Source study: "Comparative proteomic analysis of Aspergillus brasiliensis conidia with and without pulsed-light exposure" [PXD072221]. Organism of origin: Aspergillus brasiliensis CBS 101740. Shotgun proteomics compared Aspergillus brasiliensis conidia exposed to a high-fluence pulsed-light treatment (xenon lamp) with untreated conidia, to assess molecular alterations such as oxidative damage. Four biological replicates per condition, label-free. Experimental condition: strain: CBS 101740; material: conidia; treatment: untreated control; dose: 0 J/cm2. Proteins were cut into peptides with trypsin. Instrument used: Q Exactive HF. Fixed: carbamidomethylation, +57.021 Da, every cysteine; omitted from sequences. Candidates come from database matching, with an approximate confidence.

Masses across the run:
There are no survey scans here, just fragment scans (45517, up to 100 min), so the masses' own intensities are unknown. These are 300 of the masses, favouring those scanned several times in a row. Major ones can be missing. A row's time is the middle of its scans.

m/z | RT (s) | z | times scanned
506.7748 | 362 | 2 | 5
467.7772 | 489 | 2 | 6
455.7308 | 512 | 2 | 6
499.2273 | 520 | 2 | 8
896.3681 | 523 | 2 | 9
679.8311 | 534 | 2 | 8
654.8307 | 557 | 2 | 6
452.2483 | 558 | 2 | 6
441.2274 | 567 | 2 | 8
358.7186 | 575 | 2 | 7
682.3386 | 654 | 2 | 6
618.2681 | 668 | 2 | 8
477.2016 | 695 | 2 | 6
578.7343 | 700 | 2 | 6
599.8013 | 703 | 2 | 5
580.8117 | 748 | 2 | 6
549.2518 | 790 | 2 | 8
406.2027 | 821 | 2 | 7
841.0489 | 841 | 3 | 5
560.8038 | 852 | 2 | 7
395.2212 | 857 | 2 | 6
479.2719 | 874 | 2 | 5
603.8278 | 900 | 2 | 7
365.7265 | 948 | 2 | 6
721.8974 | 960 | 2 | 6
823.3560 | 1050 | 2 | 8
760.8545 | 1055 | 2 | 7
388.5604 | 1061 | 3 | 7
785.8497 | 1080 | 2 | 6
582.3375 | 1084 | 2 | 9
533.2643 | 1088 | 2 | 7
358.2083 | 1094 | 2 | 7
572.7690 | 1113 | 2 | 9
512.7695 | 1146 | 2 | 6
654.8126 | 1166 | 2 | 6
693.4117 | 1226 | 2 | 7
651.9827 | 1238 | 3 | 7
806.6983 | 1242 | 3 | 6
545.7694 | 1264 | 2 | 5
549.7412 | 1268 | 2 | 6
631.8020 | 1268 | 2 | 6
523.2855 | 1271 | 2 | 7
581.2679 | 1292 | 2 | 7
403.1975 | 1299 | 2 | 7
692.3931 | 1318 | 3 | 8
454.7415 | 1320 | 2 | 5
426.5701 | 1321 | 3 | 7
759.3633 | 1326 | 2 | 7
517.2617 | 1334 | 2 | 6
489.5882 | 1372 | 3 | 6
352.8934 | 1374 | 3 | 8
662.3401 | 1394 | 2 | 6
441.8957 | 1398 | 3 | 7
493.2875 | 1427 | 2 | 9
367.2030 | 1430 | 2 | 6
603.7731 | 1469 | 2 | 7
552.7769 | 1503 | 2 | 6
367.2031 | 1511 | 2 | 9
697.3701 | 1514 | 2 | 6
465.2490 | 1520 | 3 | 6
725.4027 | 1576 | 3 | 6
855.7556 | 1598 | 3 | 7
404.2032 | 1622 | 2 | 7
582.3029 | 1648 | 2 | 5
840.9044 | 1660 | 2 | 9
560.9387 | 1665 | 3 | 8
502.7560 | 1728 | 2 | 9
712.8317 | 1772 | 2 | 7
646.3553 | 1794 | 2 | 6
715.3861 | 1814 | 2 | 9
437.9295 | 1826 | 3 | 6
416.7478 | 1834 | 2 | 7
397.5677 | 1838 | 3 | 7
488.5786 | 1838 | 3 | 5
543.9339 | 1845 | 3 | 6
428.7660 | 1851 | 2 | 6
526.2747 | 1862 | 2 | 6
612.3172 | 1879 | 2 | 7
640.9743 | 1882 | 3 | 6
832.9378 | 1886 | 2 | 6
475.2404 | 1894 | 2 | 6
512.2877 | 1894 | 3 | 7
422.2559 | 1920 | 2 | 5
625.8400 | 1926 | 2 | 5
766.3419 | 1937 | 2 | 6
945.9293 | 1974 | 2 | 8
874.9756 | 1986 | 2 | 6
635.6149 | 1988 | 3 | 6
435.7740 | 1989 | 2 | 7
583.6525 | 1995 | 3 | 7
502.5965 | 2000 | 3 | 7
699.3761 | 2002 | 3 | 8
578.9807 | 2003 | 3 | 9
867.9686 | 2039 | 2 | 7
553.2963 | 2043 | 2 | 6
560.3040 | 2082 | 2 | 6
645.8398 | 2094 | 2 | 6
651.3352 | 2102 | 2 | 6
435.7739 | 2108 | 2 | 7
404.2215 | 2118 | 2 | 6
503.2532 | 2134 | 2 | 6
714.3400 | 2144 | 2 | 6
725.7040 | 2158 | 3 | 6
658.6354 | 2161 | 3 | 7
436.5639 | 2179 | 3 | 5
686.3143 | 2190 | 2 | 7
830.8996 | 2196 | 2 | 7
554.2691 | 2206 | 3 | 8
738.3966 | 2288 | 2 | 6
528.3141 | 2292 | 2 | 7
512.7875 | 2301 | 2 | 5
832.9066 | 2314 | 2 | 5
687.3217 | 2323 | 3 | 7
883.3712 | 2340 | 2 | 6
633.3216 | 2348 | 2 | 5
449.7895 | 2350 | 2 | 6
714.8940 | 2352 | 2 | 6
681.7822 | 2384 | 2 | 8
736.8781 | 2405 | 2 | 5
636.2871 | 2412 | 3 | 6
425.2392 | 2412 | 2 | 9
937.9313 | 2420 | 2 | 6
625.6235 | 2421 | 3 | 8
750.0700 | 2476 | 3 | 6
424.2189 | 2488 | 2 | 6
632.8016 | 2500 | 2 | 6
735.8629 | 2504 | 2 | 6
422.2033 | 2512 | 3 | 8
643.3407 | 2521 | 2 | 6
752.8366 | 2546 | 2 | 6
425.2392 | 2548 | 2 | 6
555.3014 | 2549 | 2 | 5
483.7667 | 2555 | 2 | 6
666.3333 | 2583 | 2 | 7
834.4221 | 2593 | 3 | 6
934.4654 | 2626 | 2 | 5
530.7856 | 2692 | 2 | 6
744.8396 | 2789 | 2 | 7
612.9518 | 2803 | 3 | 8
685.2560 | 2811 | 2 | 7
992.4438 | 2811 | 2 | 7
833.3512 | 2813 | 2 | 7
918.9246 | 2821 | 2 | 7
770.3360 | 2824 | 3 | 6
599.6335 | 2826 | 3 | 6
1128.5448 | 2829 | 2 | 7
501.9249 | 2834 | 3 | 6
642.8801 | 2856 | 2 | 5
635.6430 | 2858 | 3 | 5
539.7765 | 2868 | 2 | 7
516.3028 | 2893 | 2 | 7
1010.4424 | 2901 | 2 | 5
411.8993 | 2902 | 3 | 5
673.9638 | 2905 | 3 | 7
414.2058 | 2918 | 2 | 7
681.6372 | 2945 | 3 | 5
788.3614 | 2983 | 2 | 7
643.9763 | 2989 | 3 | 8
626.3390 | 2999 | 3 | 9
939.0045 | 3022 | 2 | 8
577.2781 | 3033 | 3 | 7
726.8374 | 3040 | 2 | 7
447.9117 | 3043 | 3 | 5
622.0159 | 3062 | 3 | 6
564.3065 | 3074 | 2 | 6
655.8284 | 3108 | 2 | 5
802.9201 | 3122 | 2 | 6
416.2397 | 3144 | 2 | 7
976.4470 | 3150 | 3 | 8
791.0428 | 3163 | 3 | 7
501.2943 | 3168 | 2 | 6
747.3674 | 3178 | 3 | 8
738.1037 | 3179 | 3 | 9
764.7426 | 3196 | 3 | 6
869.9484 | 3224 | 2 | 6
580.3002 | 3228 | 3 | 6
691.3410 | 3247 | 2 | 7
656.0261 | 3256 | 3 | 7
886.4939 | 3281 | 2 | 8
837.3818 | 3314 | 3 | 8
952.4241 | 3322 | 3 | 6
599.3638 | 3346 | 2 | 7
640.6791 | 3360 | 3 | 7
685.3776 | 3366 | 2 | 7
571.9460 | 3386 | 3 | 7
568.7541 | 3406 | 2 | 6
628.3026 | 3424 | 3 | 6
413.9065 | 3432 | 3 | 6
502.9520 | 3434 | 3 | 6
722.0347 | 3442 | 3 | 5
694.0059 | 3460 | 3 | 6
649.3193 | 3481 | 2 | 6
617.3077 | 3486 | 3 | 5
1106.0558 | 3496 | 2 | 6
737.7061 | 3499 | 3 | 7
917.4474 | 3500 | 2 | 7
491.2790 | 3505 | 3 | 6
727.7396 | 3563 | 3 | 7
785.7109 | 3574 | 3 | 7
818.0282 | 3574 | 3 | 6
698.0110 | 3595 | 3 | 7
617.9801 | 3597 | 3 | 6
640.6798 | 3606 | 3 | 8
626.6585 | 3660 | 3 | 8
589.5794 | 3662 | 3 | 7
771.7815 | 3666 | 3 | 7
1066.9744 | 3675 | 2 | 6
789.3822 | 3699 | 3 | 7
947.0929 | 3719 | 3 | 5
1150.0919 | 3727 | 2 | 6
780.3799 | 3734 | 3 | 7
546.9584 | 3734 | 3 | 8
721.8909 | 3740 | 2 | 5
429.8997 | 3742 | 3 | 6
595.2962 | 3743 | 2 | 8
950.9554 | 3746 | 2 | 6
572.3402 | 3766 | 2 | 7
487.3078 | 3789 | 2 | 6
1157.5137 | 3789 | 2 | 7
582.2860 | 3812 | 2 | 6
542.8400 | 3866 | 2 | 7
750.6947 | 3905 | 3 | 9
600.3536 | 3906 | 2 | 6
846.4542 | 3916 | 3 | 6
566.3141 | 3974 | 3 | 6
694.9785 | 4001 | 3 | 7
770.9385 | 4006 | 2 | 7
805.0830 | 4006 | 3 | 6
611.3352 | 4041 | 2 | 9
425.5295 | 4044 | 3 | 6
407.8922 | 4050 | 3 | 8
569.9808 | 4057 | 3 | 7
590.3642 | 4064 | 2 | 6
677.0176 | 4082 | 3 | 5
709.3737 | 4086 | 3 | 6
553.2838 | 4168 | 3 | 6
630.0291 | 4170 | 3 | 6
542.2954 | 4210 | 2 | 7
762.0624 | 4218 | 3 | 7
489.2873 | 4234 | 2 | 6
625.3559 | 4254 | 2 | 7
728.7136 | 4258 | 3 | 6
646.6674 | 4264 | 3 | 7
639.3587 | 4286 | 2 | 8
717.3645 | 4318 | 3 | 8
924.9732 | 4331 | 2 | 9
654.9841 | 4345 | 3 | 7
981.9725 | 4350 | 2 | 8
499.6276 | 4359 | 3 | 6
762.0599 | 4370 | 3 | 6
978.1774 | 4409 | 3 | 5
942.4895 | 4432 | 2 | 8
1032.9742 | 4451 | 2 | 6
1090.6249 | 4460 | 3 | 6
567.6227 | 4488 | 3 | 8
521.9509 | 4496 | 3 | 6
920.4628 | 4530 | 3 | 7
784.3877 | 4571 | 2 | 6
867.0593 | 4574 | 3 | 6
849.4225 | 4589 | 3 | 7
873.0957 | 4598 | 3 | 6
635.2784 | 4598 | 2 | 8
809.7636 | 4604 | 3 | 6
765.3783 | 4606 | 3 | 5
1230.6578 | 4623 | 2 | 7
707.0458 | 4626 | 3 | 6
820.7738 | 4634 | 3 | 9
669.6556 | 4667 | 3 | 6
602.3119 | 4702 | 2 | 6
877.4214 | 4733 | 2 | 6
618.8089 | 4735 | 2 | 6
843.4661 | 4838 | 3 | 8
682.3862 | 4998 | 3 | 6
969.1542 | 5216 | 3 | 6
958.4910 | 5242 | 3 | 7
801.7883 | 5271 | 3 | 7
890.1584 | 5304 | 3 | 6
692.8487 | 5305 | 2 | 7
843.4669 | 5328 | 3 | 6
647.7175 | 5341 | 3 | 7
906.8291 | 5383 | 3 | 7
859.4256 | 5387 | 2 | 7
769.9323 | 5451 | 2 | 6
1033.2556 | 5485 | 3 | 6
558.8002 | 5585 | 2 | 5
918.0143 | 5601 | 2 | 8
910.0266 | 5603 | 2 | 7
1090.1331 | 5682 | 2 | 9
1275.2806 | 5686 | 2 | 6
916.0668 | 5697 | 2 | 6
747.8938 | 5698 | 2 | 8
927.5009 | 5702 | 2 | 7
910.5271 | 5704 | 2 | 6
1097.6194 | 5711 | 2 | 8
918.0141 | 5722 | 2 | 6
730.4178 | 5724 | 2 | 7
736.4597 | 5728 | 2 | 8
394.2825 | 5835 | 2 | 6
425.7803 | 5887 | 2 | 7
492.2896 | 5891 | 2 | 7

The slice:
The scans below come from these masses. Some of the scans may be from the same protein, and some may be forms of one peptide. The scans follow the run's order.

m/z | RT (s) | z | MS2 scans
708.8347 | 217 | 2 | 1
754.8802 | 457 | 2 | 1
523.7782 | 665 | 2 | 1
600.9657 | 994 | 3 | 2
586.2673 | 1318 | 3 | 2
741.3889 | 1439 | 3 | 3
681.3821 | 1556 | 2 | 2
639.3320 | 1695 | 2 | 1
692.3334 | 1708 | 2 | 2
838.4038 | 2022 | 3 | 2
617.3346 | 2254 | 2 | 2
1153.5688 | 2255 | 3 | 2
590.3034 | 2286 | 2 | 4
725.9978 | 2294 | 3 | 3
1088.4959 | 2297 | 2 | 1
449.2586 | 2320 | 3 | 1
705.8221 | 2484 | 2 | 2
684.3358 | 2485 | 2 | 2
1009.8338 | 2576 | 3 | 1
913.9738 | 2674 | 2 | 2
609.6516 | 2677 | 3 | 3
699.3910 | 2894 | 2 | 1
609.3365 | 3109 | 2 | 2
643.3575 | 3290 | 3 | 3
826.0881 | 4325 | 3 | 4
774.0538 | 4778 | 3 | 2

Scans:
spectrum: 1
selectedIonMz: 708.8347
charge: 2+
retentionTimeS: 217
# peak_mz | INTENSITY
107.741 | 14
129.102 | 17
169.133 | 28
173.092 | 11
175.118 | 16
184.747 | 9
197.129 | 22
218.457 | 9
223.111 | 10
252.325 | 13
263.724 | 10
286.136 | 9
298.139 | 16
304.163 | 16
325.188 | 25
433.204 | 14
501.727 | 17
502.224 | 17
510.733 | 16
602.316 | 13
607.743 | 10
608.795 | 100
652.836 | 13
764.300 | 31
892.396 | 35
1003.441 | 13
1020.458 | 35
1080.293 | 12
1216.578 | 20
ID: AEPVQKSEDEER (0.99)
Source protein: Eisosome protein 1 (ASPBRDRAFT_45014, A0A1L9UGF9)
Assigned peaks: 169.133 = internal PV-CO | 173.092 = a(2) | 175.118 = y(1) | 197.129 = internal PV | 298.139 = b(3) | 304.163 = y(2) | 325.188 = internal PVQ | 433.204 = y(3) | 501.727 = y(8)-H2O 2+ | 502.224 = y(8)-NH3 2+ | 510.733 = y(8) 2+ | 608.795 = y(10) 2+ | 764.300 = y(6) | 892.396 = y(7) | 1003.441 = y(8)-NH3 | 1020.458 = y(8) | 1216.578 = y(10)

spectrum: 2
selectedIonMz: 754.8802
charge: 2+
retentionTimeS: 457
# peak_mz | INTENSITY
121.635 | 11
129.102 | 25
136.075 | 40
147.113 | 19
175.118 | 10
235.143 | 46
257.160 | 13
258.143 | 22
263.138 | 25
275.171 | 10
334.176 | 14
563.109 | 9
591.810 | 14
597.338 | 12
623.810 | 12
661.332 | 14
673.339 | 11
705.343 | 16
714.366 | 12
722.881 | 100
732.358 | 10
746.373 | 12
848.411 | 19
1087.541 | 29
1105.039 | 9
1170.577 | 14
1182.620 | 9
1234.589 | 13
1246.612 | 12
ID: VYAETGRAPAAM[Oxidation]QK (0.99)
Source protein: Eisosome protein 1 (ASPBRDRAFT_45014, A0A1L9UGF9)
Assigned peaks: 129.102 = y(1)-H2O | 136.075 = immonium Y | 147.113 = y(1) | 235.143 = a(2) | 257.160 = y(2)-H2O | 258.143 = y(2)-NH3 | 263.138 = b(2) | 275.171 = y(2) | 334.176 = b(3) | 591.810 = y(12)-CH4SO 2+ | 597.338 = y(6)-CH4SO | 623.810 = y(12) 2+ | 661.332 = y(6) | 673.339 = y(13)-CH4SO 2+ | 705.343 = y(13) 2+ | 722.881 = p-CH4SO 2+ | 732.358 = y(7) | 746.373 = p-NH3 2+ | 848.411 = b(8) | 1087.541 = b(11) | 1182.620 = y(12)-CH4SO | 1234.589 = b(12) | 1246.612 = y(12)

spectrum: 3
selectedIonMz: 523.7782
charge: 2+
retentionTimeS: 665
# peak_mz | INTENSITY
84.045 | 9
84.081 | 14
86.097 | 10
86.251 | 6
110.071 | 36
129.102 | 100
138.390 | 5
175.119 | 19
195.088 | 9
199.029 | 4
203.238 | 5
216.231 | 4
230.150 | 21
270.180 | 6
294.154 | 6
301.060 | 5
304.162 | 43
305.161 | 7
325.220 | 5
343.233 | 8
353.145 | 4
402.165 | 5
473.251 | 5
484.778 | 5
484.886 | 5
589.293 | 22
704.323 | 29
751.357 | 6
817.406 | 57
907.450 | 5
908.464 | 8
ID: TKLDAVDER (0.99)
Source protein: Eisosome protein 1 (ASPBRDRAFT_45014, A0A1L9UGF9)
Assigned peaks: 84.045 = immonium E-H2O | 84.081 = immonium K-NH3 | 86.097 = immonium L/I | 175.119 = y(1) | 230.150 = b(2) | 304.162 = y(2) | 325.220 = b(3)-H2O | 343.233 = b(3) | 402.165 = y(3)-NH3 | 473.251 = y(8) 2+ | 589.293 = y(5) | 704.323 = y(6) | 817.406 = y(7)

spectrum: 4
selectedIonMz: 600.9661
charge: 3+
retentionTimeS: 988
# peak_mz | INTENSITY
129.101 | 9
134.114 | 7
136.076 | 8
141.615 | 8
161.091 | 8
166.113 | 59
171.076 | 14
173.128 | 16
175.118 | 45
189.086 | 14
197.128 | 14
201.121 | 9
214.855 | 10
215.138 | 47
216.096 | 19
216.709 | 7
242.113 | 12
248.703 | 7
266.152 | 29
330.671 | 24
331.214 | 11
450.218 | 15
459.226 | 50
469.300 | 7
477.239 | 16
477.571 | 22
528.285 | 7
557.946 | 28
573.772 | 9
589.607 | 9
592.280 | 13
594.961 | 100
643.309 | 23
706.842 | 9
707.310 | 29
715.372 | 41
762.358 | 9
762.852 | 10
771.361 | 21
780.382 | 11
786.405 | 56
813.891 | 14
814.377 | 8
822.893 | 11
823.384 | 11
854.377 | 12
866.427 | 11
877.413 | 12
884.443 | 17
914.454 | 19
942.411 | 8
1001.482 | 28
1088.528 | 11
ID: EIEQRLDQEEAERR (0.90)
Source protein: Eisosome protein 1 (ASPBRDRAFT_45014, A0A1L9UGF9)
Assigned peaks: 166.113 = y(2) 2+ | 175.118 = y(1) | 215.138 = a(2) | 266.152 = y(4) 2+ | 330.671 = y(5) 2+ | 331.214 = y(2) | 450.218 = y(7)-H2O 2+ | 459.226 = y(7) 2+ | 477.239 = y(11) 3+ | 477.571 = y(11) 3+ isotope | 557.946 = y(13) 3+ | 594.961 = p-H2O 3+ | 643.309 = y(5)-NH3 | 706.842 = y(11)-NH3 2+ | 715.372 = y(11) 2+ | 771.361 = y(6)-H2O | 813.891 = b(13) 2+ | 866.427 = b(7)-H2O | 884.443 = b(7)

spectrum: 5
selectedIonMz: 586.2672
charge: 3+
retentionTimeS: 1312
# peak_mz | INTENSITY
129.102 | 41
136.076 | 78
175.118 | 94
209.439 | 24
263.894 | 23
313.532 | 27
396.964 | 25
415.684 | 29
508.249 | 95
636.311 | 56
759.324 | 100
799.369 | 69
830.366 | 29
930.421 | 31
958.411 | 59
ID: ERQETDAQYQFADR (0.90)
Source protein: Eisosome protein 1 (ASPBRDRAFT_45014, A0A1L9UGF9)
Assigned peaks: 136.076 = immonium Y | 175.118 = y(1) | 415.684 = b(7) 2+ | 508.249 = y(4) | 636.311 = y(5) | 759.324 = b(6) | 799.369 = y(6) | 830.366 = b(7) | 930.421 = a(8) | 958.411 = b(8)

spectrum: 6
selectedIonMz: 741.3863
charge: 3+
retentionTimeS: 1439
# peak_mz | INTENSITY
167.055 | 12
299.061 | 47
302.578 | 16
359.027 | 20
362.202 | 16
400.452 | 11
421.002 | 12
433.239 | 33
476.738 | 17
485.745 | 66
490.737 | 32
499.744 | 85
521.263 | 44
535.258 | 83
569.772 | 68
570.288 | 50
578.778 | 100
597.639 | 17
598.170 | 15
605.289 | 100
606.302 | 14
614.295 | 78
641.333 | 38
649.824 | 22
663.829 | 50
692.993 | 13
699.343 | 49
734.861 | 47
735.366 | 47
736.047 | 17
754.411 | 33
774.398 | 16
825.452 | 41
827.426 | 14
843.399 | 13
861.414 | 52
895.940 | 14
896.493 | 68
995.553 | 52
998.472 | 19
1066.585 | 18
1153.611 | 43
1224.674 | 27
ID: ATGSRPGFSHASAVAALAHAQSK (0.99)
Source protein: Eisosome protein 1 (ASPBRDRAFT_45014, A0A1L9UGF9)
Assigned peaks: 362.202 = y(3) | 433.239 = y(4) | 490.737 = b(10)-H2O 2+ | 499.744 = b(10) 2+ | 535.258 = b(11) 2+ | 569.772 = b(12)-H2O 2+ | 570.288 = b(6) | 578.778 = b(12) 2+ | 605.289 = b(13)-H2O 2+ | 614.295 = b(13) 2+ | 641.333 = y(6) | 663.829 = b(14) 2+ | 699.343 = b(15) 2+ | 734.861 = b(16) 2+ | 735.366 = p-H2O 3+ | 754.411 = y(7) | 774.398 = b(8) | 825.452 = y(8) | 843.399 = b(9)-H2O | 861.414 = b(9) | 896.493 = y(9) | 995.553 = y(10) | 998.472 = b(10) | 1066.585 = y(11) | 1153.611 = y(12) | 1224.674 = y(13)

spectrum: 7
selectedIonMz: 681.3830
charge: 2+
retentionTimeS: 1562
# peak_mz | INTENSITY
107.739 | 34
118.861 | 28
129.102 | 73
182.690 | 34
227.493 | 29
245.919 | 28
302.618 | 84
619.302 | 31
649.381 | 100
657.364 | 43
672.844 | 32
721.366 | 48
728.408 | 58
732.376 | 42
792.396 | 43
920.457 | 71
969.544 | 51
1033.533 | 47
ID: KSILQAAAVSM[Oxidation]AR (0.90)
Source protein: Eisosome protein 1 (ASPBRDRAFT_45014, A0A1L9UGF9)
Assigned peaks: 649.381 = p-CH4SO 2+ | 657.364 = y(7)-CH4SO | 721.366 = y(7) | 728.408 = y(8)-CH4SO | 792.396 = y(8) | 920.457 = y(9) | 969.544 = y(10)-CH4SO | 1033.533 = y(10)

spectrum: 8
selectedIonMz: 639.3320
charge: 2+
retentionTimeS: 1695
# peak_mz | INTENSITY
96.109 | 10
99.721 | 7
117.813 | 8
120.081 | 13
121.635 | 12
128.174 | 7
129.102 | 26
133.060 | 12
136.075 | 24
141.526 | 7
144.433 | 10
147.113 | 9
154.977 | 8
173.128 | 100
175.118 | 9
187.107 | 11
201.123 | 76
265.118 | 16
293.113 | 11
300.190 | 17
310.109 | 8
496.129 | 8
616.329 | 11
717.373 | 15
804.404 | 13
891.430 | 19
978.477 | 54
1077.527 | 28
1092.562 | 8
ID: SIVSSSTGPSDLK (0.99)
Source protein: Eisosome protein 1 (ASPBRDRAFT_45014, A0A1L9UGF9)
Assigned peaks: 129.102 = y(1)-H2O | 147.113 = y(1) | 173.128 = a(2) | 187.107 = internal VS | 201.123 = b(2) | 300.190 = b(3) | 616.329 = y(6) | 717.373 = y(7) | 804.404 = y(8) | 891.430 = y(9) | 978.477 = y(10) | 1077.527 = y(11)

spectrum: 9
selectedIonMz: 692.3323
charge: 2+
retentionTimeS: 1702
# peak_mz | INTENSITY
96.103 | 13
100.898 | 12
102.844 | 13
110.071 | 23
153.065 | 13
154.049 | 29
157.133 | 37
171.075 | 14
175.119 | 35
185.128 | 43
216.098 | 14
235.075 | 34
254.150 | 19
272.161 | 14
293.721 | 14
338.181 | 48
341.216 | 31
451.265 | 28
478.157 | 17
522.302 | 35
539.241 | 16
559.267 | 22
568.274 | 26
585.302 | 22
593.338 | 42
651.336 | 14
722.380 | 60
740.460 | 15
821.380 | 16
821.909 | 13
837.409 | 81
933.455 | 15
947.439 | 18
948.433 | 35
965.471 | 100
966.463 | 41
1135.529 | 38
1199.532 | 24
ID: LASM[Oxidation]QDEAAIYR (0.99)
Source protein: Eisosome protein 1 (ASPBRDRAFT_45014, A0A1L9UGF9)
Assigned peaks: 157.133 = a(2) | 175.119 = y(1) | 185.128 = b(2) | 235.075 = internal SM[Oxidation] | 254.150 = b(3)-H2O | 272.161 = b(3) | 338.181 = y(2) | 451.265 = y(3) | 478.157 = internal SM[Oxidation]QD | 522.302 = y(4) | 593.338 = y(5) | 722.380 = y(6) | 837.409 = y(7) | 948.433 = y(8)-NH3 | 965.471 = y(8) | 1135.529 = y(10)-CH4SO | 1199.532 = y(10)

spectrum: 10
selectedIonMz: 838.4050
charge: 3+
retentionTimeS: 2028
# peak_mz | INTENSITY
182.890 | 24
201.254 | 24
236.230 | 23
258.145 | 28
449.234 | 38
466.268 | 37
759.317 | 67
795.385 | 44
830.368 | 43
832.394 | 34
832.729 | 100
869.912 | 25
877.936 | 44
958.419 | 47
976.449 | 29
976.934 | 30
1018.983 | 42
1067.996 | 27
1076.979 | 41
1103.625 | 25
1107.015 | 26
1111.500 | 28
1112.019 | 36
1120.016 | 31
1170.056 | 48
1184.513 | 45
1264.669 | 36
Against scan 5, the neutral mass is about 756.41 Da heavier. The peaks in common include scan 5's b(6), b(7) and b(8). Shifted by that mass: scan 5's y(4) to 1264.669 (y(11) here).
ID: ERQETDAQYQFADRVNISSQK (0.90)
Source protein: Eisosome protein 1 (ASPBRDRAFT_45014, A0A1L9UGF9)
Assigned peaks: 258.145 = y(2)-NH3 | 449.234 = y(4) | 466.268 = y(8) 2+ | 759.317 = b(6) | 795.385 = y(20) 3+ | 830.368 = b(7) | 832.394 = p-H2O 3+ | 832.729 = p-NH3 3+ | 877.936 = y(15) 2+ | 958.419 = b(8) | 976.449 = b(16) 2+ | 1067.996 = b(18)-NH3 2+ | 1111.500 = b(19)-NH3 2+ | 1120.016 = b(19) 2+ | 1264.669 = y(11)

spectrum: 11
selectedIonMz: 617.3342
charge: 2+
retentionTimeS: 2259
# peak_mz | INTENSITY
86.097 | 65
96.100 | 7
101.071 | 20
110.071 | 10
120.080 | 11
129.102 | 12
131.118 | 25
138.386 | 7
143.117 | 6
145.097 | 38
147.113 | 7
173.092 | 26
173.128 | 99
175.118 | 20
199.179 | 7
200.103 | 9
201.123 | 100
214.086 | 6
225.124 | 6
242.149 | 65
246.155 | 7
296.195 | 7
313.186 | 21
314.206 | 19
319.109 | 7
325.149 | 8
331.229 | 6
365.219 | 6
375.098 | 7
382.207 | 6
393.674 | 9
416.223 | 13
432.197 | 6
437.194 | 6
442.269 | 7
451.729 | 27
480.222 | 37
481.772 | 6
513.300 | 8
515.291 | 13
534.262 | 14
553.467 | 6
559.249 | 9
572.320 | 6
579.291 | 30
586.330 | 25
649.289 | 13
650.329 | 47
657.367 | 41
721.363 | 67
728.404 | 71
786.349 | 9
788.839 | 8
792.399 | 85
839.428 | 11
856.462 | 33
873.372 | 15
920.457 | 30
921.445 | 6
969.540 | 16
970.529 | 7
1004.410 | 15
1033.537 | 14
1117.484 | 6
Compared with scan 7, the neutral mass is about 128.10 Da lighter. The peaks in common include scan 7's y(7), y(8), y(9) and y(10).
ID: SILQAAAVSM[Oxidation]AR (0.99)
Source protein: Eisosome protein 1 (ASPBRDRAFT_45014, A0A1L9UGF9)
Assigned peaks: 86.097 = immonium L/I | 101.071 = immonium Q | 173.128 = a(2) | 175.118 = y(1) | 200.103 = internal QA | 201.123 = b(2) | 242.149 = internal LQ | 246.155 = y(2) | 296.195 = b(3)-H2O | 313.186 = internal LQA | 314.206 = b(3) | 416.223 = y(4)-CH4SO | 442.269 = b(4) | 451.729 = y(9)-H2O 2+ | 480.222 = y(4) | 513.300 = b(5) | 515.291 = y(5)-CH4SO | 579.291 = y(5) | 586.330 = y(6)-CH4SO | 650.329 = y(6) | 657.367 = y(7)-CH4SO | 721.363 = y(7) | 728.404 = y(8)-CH4SO | 792.399 = y(8) | 856.462 = y(9)-CH4SO | 920.457 = y(9) | 969.540 = y(10)-CH4SO | 1033.537 = y(10)

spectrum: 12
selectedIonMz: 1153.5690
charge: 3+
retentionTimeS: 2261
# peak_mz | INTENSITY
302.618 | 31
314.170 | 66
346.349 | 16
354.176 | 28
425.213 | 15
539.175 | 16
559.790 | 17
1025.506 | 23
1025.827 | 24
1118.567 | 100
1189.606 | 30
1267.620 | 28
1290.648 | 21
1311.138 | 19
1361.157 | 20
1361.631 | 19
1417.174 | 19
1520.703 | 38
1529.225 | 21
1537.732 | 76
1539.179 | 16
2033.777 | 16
ID: AEIAPQQTSAGGAQATNTGAITETAPGEAVSKSESK (0.60); alternatively none of these (0.40)
Source protein: Eisosome protein 1 (ASPBRDRAFT_45014, A0A1L9UGF9), if the peptide is right
Assigned peaks: 314.170 = b(3) | 354.176 = internal PQQ | 425.213 = internal APQQ | 559.790 = y(11) 2+ | 1118.567 = y(11) | 1189.606 = y(12) | 1290.648 = y(13) | 1361.157 = y(29) 2+ | 1529.225 = y(32)-NH3 2+ | 1537.732 = y(32) 2+

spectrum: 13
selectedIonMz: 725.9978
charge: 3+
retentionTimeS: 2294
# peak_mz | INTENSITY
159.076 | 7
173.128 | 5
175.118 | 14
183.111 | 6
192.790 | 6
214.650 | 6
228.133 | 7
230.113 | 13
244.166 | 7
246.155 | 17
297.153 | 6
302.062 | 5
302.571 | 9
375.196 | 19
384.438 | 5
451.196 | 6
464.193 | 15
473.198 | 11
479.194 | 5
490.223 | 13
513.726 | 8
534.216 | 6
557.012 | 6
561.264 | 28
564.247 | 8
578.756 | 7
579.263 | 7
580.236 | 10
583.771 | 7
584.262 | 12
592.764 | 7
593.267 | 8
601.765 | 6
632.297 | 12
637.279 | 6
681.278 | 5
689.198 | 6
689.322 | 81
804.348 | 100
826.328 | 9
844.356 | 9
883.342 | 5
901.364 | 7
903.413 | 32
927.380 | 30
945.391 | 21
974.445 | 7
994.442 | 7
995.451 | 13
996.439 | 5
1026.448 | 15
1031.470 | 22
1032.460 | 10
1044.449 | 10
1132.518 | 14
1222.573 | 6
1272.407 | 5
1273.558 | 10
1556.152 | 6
ID: TPDHETYTVTGAVDGAADEAR (0.99)
Source protein: Eisosome protein 1 (ASPBRDRAFT_45014, A0A1L9UGF9)
Assigned peaks: 159.076 = internal TG | 175.118 = y(1) | 228.133 = internal GAV | 230.113 = internal TGA | 246.155 = y(2) | 375.196 = y(3) | 451.196 = b(4) | 464.193 = b(8)-H2O 2+ | 473.198 = b(8) 2+ | 490.223 = y(4) | 513.726 = b(9)-H2O 2+ | 561.264 = y(5) | 564.247 = b(10)-H2O 2+ | 580.236 = b(5) | 592.764 = b(11)-H2O 2+ | 593.267 = b(11)-H2O 2+ isotope | 601.765 = b(11) 2+ | 632.297 = y(6) | 637.279 = b(12) 2+ | 681.278 = b(6) | 689.322 = y(7) | 804.348 = y(8) | 826.328 = b(7)-H2O | 844.356 = b(7) | 903.413 = y(9) | 927.380 = b(8)-H2O | 945.391 = b(8) | 974.445 = y(10) | 1026.448 = b(9)-H2O | 1031.470 = y(11) | 1044.449 = b(9) | 1132.518 = y(12) | 1273.558 = b(12)

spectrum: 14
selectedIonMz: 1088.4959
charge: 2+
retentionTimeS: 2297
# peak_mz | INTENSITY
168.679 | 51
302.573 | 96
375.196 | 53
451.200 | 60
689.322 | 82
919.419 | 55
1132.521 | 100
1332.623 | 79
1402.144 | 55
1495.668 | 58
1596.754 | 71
The same neutral mass as scan 13, in a different charge state and at about the same time. The peaks in common include that scan's b(4), y(3), y(7) and y(12).
ID: TPDHETYTVTGAVDGAADEAR (0.90)
Source protein: Eisosome protein 1 (ASPBRDRAFT_45014, A0A1L9UGF9)
Assigned peaks: 375.196 = y(3) | 451.200 = b(4) | 689.322 = y(7) | 1132.521 = y(12) | 1332.623 = y(14) | 1596.754 = y(16)

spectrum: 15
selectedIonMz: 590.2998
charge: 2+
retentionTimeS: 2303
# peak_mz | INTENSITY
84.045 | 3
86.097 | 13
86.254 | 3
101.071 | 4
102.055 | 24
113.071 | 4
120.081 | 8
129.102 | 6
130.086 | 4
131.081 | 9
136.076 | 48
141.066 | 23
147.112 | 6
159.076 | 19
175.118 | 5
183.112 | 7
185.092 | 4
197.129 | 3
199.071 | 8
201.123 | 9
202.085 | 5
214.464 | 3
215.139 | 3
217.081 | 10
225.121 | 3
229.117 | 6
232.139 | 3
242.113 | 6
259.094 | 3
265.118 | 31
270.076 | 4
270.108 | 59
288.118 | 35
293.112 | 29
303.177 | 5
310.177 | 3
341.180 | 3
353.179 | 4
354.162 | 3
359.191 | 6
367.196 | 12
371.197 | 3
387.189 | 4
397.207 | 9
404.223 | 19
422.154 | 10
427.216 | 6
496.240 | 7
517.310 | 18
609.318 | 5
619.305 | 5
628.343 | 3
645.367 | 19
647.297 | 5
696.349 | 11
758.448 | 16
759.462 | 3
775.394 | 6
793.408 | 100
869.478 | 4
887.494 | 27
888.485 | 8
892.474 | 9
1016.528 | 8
ID: ASEVPSLEGYK (0.99)
Source protein: Eisosome protein 1 (ASPBRDRAFT_45014, A0A1L9UGF9)
Assigned peaks: 84.045 = immonium E-H2O | 86.097 = immonium L/I | 102.055 = immonium E | 129.102 = y(1)-H2O | 130.086 = y(1)-NH3 | 131.081 = a(2) | 136.076 = immonium Y | 141.066 = b(2)-H2O | 147.112 = y(1) | 159.076 = b(2) | 183.112 = internal SL-H2O | 185.092 = internal PS | 197.129 = internal VP | 199.071 = internal SE-H2O | 201.123 = internal SL | 217.081 = internal SE | 229.117 = internal EV | 270.108 = b(3)-H2O | 288.118 = b(3) | 310.177 = y(2) | 359.191 = a(4) | 367.196 = y(3) | 387.189 = b(4) | 397.207 = y(7) 2+ | 427.216 = internal PSLE | 496.240 = y(4) | 609.318 = y(5) | 647.297 = internal PSLEGY | 696.349 = y(6) | 775.394 = y(7)-H2O | 793.408 = y(7) | 892.474 = y(8)
Further peaks fit a co-eluting peptide: YEELQITAGR [z=2] - 175.118 = y(1) | 232.139 = y(2) | 293.112 = b(2) | 303.177 = y(3) | 404.223 = y(4) | 422.154 = b(3) | 517.310 = y(5) | 645.367 = y(6) | 758.448 = y(7) | 887.494 = y(8) | 1016.528 = y(9)

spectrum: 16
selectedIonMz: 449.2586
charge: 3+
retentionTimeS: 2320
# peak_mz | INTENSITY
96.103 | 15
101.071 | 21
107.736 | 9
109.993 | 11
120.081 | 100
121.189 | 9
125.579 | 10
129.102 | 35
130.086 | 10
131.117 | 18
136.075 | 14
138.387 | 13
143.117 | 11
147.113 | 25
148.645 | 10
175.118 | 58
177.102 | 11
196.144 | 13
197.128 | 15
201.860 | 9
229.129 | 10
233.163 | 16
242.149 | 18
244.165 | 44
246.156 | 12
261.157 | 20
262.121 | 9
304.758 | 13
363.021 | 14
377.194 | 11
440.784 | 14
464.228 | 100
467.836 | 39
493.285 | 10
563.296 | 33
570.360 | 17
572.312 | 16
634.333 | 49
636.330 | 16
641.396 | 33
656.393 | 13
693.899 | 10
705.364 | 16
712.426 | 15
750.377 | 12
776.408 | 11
ID: KSILQAAAVSMAR (0.99)
Source protein: Eisosome protein 1 (ASPBRDRAFT_45014, A0A1L9UGF9)
Assigned peaks: 101.071 = immonium Q | 175.118 = y(1) | 229.129 = y(2)-NH3 | 242.149 = internal AAV | 246.156 = y(2) | 377.194 = y(3) | 464.228 = y(4) | 563.296 = y(5) | 570.360 = b(5) | 634.333 = y(6) | 641.396 = b(6) | 705.364 = y(7) | 776.408 = y(8)

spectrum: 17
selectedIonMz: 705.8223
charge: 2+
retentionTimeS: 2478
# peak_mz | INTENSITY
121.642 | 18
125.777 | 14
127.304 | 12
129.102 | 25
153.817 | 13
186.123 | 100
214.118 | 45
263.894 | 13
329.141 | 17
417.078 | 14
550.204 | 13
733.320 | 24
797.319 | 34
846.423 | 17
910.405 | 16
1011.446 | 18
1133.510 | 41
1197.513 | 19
ID: NVDATIQSM[Oxidation]EMR (0.45); alternatively NVDATIQSMEM[Oxidation]R (0.45)
Source protein: Eisosome protein 1 (ASPBRDRAFT_45014, A0A1L9UGF9)
Assigned peaks, assuming the first: 186.123 = a(2) | 214.118 = b(2) | 329.141 = b(3) | 733.320 = y(6)-CH4SO | 797.319 = y(6) | 910.405 = y(7) | 1011.446 = y(8) | 1133.510 = y(10)-CH4SO | 1197.513 = y(10)

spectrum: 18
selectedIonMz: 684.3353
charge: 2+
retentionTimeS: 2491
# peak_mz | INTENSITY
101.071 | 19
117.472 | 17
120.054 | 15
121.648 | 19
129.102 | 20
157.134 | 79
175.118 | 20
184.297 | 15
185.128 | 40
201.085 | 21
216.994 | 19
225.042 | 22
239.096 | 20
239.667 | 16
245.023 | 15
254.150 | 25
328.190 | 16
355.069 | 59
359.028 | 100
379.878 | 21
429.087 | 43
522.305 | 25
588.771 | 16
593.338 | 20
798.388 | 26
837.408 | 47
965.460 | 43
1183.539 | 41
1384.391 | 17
Relative to scan 9, this peptide measures about 15.99 Da lighter. Recurring here: scan 9's b(2), y(1), y(4), y(5), y(7) and y(8). Shifted by that mass: scan 9's y(10) to 1183.539.
ID: LASMQDEAAIYR (0.99)
Source protein: Eisosome protein 1 (ASPBRDRAFT_45014, A0A1L9UGF9)
Assigned peaks: 101.071 = immonium Q | 157.134 = a(2) | 175.118 = y(1) | 185.128 = b(2) | 254.150 = b(3)-H2O | 522.305 = y(4) | 593.338 = y(5) | 837.408 = y(7) | 965.460 = y(8) | 1183.539 = y(10)

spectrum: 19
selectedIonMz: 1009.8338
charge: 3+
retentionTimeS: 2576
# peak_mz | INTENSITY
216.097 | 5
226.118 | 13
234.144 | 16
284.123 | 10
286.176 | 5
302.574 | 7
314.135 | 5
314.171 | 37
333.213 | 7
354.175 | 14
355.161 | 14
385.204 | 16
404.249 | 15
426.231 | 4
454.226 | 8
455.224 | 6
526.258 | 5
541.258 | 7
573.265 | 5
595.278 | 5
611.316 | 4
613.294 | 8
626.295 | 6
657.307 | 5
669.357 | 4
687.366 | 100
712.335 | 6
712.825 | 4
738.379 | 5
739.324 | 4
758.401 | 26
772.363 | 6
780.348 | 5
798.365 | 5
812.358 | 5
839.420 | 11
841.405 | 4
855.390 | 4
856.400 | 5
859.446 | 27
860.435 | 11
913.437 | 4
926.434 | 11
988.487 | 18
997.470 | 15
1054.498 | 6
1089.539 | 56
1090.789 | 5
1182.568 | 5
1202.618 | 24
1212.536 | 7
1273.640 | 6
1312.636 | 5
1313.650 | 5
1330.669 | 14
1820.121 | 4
ID: AEIAPQQTSAGGAQATNTGAITETAPGEAVSK (0.99)
Source protein: Eisosome protein 1 (ASPBRDRAFT_45014, A0A1L9UGF9)
Assigned peaks: 216.097 = internal TN | 226.118 = internal PQ | 234.144 = y(2) | 284.123 = internal PGE | 286.176 = a(3) | 314.171 = b(3) | 333.213 = y(3) | 354.175 = internal PQQ | 355.161 = internal APGE | 385.204 = b(4) | 404.249 = y(4) | 454.226 = internal PGEAV | 455.224 = internal PQQT | 541.258 = internal PGEAVS | 613.294 = internal PQQTSA | 669.357 = y(7)-H2O | 687.366 = y(7) | 738.379 = b(7) | 758.401 = y(8) | 839.420 = b(8) | 859.446 = y(9) | 926.434 = b(9) | 988.487 = y(10) | 997.470 = b(10) | 1054.498 = b(11) | 1089.539 = y(11) | 1182.568 = b(13) | 1202.618 = y(12) | 1273.640 = y(13) | 1313.650 = y(14)-NH3 | 1330.669 = y(14)

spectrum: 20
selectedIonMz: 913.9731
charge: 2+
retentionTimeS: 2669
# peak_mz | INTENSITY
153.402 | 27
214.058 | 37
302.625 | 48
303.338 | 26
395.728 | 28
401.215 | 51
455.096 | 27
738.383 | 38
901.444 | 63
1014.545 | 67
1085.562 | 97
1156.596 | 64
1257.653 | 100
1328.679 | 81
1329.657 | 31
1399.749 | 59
ID: LADQAATAALYVTHPER (0.99)
Source protein: Eisosome protein 1 (ASPBRDRAFT_45014, A0A1L9UGF9)
Assigned peaks: 401.215 = y(3) | 738.383 = y(6) | 901.444 = y(7) | 1014.545 = y(8) | 1085.562 = y(9) | 1156.596 = y(10) | 1257.653 = y(11) | 1328.679 = y(12) | 1399.749 = y(13)

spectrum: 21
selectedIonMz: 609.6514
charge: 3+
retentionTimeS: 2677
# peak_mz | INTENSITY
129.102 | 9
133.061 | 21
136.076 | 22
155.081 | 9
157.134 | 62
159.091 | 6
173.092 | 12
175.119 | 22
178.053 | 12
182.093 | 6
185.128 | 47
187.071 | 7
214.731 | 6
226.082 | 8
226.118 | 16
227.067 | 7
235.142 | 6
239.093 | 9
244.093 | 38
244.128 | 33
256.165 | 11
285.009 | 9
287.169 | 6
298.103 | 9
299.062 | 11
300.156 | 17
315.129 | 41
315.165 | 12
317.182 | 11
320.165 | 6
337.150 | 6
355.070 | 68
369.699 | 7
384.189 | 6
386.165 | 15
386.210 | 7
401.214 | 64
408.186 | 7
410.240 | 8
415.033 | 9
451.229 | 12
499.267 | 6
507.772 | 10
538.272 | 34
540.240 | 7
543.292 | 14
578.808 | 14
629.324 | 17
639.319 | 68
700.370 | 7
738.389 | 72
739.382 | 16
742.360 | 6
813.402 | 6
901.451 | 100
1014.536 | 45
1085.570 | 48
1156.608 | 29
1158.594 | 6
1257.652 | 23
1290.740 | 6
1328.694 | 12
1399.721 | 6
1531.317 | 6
The same neutral mass as scan 20, at another charge and at about the same time. The peaks in common include that scan's y(6), y(7), y(8), y(9), y(10), y(11), y(12) and y(13).
ID: LADQAATAALYVTHPER (0.99)
Source protein: Eisosome protein 1 (ASPBRDRAFT_45014, A0A1L9UGF9)
Assigned peaks: 136.076 = immonium Y | 155.081 = internal AT-H2O | 157.134 = a(2) | 173.092 = internal AT | 175.119 = y(1) | 185.128 = b(2) | 187.071 = internal AD | 226.118 = internal AAT-H2O | 244.093 = internal DQ | 244.128 = internal AAT | 256.165 = internal AAL | 300.156 = b(3) | 315.129 = internal ADQ | 315.165 = internal AATA | 320.165 = y(5) 2+ | 369.699 = y(6) 2+ | 384.189 = y(3)-NH3 | 386.165 = internal ADQA | 401.214 = y(3) | 451.229 = y(7) 2+ | 507.772 = y(8) 2+ | 538.272 = y(4) | 543.292 = y(9) 2+ | 578.808 = y(10) 2+ | 629.324 = y(11) 2+ | 639.319 = y(5) | 700.370 = y(13) 2+ | 738.389 = y(6) | 813.402 = b(9) | 901.451 = y(7) | 1014.536 = y(8) | 1085.570 = y(9) | 1156.608 = y(10) | 1257.652 = y(11) | 1328.694 = y(12) | 1399.721 = y(13)

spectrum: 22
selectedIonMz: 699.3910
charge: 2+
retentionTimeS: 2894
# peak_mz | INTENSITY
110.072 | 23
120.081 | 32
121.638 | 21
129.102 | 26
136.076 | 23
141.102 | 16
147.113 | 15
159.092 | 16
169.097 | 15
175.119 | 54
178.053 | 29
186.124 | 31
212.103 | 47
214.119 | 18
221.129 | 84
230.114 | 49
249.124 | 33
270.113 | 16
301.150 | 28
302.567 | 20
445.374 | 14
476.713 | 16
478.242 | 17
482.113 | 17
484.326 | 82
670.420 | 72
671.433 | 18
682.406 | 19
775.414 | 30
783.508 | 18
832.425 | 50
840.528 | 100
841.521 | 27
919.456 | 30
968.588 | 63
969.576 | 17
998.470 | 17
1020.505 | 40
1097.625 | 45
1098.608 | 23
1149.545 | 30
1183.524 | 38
ID: ASAAEQGLSVPIVR (0.99)
Source protein: Eisosome protein 1 (ASPBRDRAFT_45014, A0A1L9UGF9)
Assigned peaks: 175.119 = y(1) | 212.103 = b(3)-H2O | 230.114 = b(3) | 301.150 = b(4) | 484.326 = y(4) | 670.420 = y(6) | 783.508 = y(7) | 840.528 = y(8) | 968.588 = y(9) | 1097.625 = y(10)

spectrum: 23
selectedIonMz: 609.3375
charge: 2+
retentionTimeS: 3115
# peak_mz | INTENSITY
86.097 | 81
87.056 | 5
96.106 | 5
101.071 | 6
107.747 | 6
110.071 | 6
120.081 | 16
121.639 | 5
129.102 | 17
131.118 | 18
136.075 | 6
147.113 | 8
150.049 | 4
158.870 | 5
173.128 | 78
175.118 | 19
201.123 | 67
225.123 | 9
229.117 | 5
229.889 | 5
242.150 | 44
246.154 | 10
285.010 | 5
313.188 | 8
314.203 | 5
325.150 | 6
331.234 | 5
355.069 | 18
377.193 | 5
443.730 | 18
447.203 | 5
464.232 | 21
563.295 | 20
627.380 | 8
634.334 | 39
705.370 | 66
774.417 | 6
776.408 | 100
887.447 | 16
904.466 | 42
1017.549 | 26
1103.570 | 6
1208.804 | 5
Against scan 11, the neutral mass is about 15.99 Da lighter. Shared peaks include that scan's b(2), y(1) and y(2). Moved by the same mass: scan 11's y(4) to 464.232, y(5) to 563.295, y(6) to 634.334, y(7) to 705.370, y(8) to 776.408.
ID: SILQAAAVSMAR (0.99)
Source protein: Eisosome protein 1 (ASPBRDRAFT_45014, A0A1L9UGF9)
Assigned peaks: 86.097 = immonium L/I | 101.071 = immonium Q | 173.128 = a(2) | 175.118 = y(1) | 201.123 = b(2) | 242.150 = internal LQ | 246.154 = y(2) | 313.188 = internal LQA | 377.193 = y(3) | 443.730 = y(9)-H2O 2+ | 447.203 = y(4)-NH3 | 464.232 = y(4) | 563.295 = y(5) | 634.334 = y(6) | 705.370 = y(7) | 776.408 = y(8) | 887.447 = y(9)-NH3 | 904.466 = y(9) | 1017.549 = y(10)

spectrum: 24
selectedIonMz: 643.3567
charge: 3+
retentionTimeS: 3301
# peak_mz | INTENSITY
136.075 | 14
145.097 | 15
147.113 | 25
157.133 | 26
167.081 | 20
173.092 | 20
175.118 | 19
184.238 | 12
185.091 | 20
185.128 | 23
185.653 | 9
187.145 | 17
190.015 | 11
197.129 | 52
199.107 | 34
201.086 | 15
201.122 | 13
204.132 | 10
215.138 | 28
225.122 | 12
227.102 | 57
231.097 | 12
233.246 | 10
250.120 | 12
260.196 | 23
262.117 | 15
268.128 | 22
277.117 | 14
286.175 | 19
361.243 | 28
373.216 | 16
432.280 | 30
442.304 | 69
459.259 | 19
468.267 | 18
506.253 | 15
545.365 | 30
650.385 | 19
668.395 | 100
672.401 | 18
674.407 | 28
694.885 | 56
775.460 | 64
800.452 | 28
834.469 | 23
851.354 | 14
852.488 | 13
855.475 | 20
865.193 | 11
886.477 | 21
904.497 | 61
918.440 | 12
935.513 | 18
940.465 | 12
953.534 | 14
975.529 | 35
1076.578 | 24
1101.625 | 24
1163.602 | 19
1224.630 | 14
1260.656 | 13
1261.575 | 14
ID: KLTVPEPSTAETELATLK (0.99)
Source protein: Eisosome protein 1 (ASPBRDRAFT_45014, A0A1L9UGF9)
Assigned peaks: 145.097 = internal TA-CO | 147.113 = y(1) | 157.133 = internal LA-CO | 167.081 = internal PS-H2O | 173.092 = internal TA | 185.091 = internal PS | 185.128 = internal LA | 187.145 = internal LT-CO | 197.129 = internal VP | 199.107 = internal PE-CO | 201.086 = internal AE | 201.122 = internal TV | 215.138 = internal LT | 227.102 = internal PE | 231.097 = internal ET | 260.196 = y(2) | 286.175 = internal LAT | 361.243 = y(3) | 432.280 = y(4) | 442.304 = b(4) | 468.267 = b(9)-H2O 2+ | 545.365 = y(5) | 650.385 = b(6)-H2O | 668.395 = b(6) | 674.407 = y(6) | 775.460 = y(7) | 834.469 = b(8)-H2O | 852.488 = b(8) | 886.477 = y(8)-H2O | 904.497 = y(8) | 935.513 = b(9)-H2O | 953.534 = b(9) | 975.529 = y(9) | 1076.578 = y(10) | 1163.602 = y(11) | 1260.656 = y(12)

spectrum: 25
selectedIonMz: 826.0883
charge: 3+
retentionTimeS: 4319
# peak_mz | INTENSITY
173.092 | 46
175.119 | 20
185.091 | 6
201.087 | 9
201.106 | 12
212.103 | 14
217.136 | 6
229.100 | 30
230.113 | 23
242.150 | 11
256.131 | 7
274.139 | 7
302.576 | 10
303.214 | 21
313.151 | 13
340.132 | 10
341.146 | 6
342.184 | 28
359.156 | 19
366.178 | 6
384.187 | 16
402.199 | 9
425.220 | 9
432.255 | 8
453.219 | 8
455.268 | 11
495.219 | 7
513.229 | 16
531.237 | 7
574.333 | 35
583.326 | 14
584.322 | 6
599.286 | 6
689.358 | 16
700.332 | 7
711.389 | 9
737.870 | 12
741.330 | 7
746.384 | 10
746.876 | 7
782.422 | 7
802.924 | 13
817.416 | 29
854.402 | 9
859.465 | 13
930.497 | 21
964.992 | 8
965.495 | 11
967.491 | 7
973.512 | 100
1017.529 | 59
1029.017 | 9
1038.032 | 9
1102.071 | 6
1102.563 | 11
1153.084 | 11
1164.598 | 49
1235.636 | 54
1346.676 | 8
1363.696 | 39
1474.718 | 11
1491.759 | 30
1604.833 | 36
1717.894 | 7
ID: TATGAEPMILQQAFSLQDAAEKR (0.99)
Source protein: Eisosome protein 1 (ASPBRDRAFT_45014, A0A1L9UGF9)
Assigned peaks: 173.092 = b(2) | 175.119 = y(1) | 201.087 = internal AE | 201.106 = internal PM-CO | 212.103 = internal ATG-H2O | 229.100 = internal PM | 230.113 = internal ATG | 242.150 = internal LQ | 256.131 = b(3)-H2O | 274.139 = b(3) | 303.214 = y(2) | 313.151 = b(4)-H2O | 342.184 = internal PMI | 359.156 = internal TGAE | 384.187 = b(5)-H2O | 402.199 = b(5) | 432.255 = y(3) | 455.268 = internal PMIL | 513.229 = b(6)-H2O | 531.237 = b(6) | 574.333 = y(5) | 583.326 = internal PMILQ | 689.358 = y(6) | 711.389 = internal PMILQQ | 737.870 = y(13)-NH3 2+ | 741.330 = b(8)-H2O | 746.384 = y(13) 2+ | 802.924 = y(14) 2+ | 817.416 = y(7) | 854.402 = b(9)-H2O | 859.465 = y(15) 2+ | 930.497 = y(8) | 964.992 = y(17)-NH3 2+ | 965.495 = y(17)-NH3 2+ isotope | 967.491 = b(10)-H2O | 973.512 = y(17) 2+ | 1017.529 = y(9) | 1029.017 = y(18)-H2O 2+ | 1038.032 = y(18) 2+ | 1102.071 = y(20) 2+ | 1164.598 = y(10) | 1235.636 = y(11) | 1346.676 = y(12)-NH3 | 1363.696 = y(12) | 1474.718 = y(13)-NH3 | 1491.759 = y(13) | 1604.833 = y(14)

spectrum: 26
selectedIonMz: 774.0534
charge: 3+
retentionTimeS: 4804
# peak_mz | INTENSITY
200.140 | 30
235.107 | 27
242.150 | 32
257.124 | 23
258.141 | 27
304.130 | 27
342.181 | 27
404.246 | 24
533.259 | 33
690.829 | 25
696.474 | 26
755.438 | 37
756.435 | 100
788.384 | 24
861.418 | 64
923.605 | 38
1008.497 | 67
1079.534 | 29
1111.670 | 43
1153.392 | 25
Against scan 25, the neutral mass is about 156.10 Da lighter. Moved by the same mass: scan 25's y(6) to 533.259 (y(5) here), y(9) to 861.418 (y(8) here), y(10) to 1008.497 (y(9) here), y(11) to 1079.534 (y(10) here).
ID: TATGAEPMILQQAFSLQDAAEK (0.60); alternatively none of these (0.40)
Source protein: Eisosome protein 1 (ASPBRDRAFT_45014, A0A1L9UGF9), if the peptide is right
Assigned peaks: 258.141 = y(2)-H2O | 533.259 = y(5) | 861.418 = y(8) | 1008.497 = y(9) | 1079.534 = y(10)

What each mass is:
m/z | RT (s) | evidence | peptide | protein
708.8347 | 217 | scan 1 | AEPVQKSEDEER | Eisosome protein 1 (A0A1L9UGF9)
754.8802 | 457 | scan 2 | VYAETGRAPAAM[Oxidation]QK | Eisosome protein 1 (A0A1L9UGF9)
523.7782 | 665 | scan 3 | TKLDAVDER | Eisosome protein 1 (A0A1L9UGF9)
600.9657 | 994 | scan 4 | EIEQRLDQEEAERR | Eisosome protein 1 (A0A1L9UGF9)
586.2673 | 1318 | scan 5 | ERQETDAQYQFADR | Eisosome protein 1 (A0A1L9UGF9)
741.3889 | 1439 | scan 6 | ATGSRPGFSHASAVAALAHAQSK | Eisosome protein 1 (A0A1L9UGF9)
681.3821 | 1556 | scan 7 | KSILQAAAVSM[Oxidation]AR | Eisosome protein 1 (A0A1L9UGF9)
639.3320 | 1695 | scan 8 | SIVSSSTGPSDLK | Eisosome protein 1 (A0A1L9UGF9)
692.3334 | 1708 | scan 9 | LASM[Oxidation]QDEAAIYR | Eisosome protein 1 (A0A1L9UGF9)
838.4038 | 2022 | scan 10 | ERQETDAQYQFADRVNISSQK | Eisosome protein 1 (A0A1L9UGF9)
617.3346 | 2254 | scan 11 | SILQAAAVSM[Oxidation]AR | Eisosome protein 1 (A0A1L9UGF9)
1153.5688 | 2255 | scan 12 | AEIAPQQTSAGGAQATNTGAITETAPGEAVSKSESK (uncertain) | Eisosome protein 1 (A0A1L9UGF9), if the peptide is right
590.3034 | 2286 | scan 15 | ASEVPSLEGYK | Eisosome protein 1 (A0A1L9UGF9)
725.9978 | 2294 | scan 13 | TPDHETYTVTGAVDGAADEAR | Eisosome protein 1 (A0A1L9UGF9)
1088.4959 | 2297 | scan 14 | TPDHETYTVTGAVDGAADEAR | Eisosome protein 1 (A0A1L9UGF9)
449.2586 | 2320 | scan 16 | KSILQAAAVSMAR | Eisosome protein 1 (A0A1L9UGF9)
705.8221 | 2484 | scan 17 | NVDATIQSM[Oxidation]EMR (site uncertain) | Eisosome protein 1 (A0A1L9UGF9)
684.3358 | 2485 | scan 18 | LASMQDEAAIYR | Eisosome protein 1 (A0A1L9UGF9)
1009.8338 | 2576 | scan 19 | AEIAPQQTSAGGAQATNTGAITETAPGEAVSK | Eisosome protein 1 (A0A1L9UGF9)
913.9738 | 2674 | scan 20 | LADQAATAALYVTHPER | Eisosome protein 1 (A0A1L9UGF9)
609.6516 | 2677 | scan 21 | LADQAATAALYVTHPER | Eisosome protein 1 (A0A1L9UGF9)
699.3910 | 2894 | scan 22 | ASAAEQGLSVPIVR | Eisosome protein 1 (A0A1L9UGF9)
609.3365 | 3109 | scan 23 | SILQAAAVSMAR | Eisosome protein 1 (A0A1L9UGF9)
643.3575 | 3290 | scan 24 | KLTVPEPSTAETELATLK | Eisosome protein 1 (A0A1L9UGF9)
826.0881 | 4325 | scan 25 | TATGAEPMILQQAFSLQDAAEKR | Eisosome protein 1 (A0A1L9UGF9)
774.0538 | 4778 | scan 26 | TATGAEPMILQQAFSLQDAAEK (uncertain) | Eisosome protein 1 (A0A1L9UGF9), if the peptide is right

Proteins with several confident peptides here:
- Scans 1, 2, 3, 4, 5, 6, 7, 8, 9, 10, 11, 13, 14, 15, 16, 17, 18, 19, 20, 21, 22, 23, 24 and 25: 19 peptides of Eisosome protein 1 (ASPBRDRAFT_45014, A0A1L9UGF9). These scans cover residues 24-81, 99-109, 120-132, 226-238, 262-284, 289-300, 347-355, 370-395, 407-427, 460-473, 516-568, 683-694 and 825-838 of its 856 residues. Scans 12 and 26 may belong here too.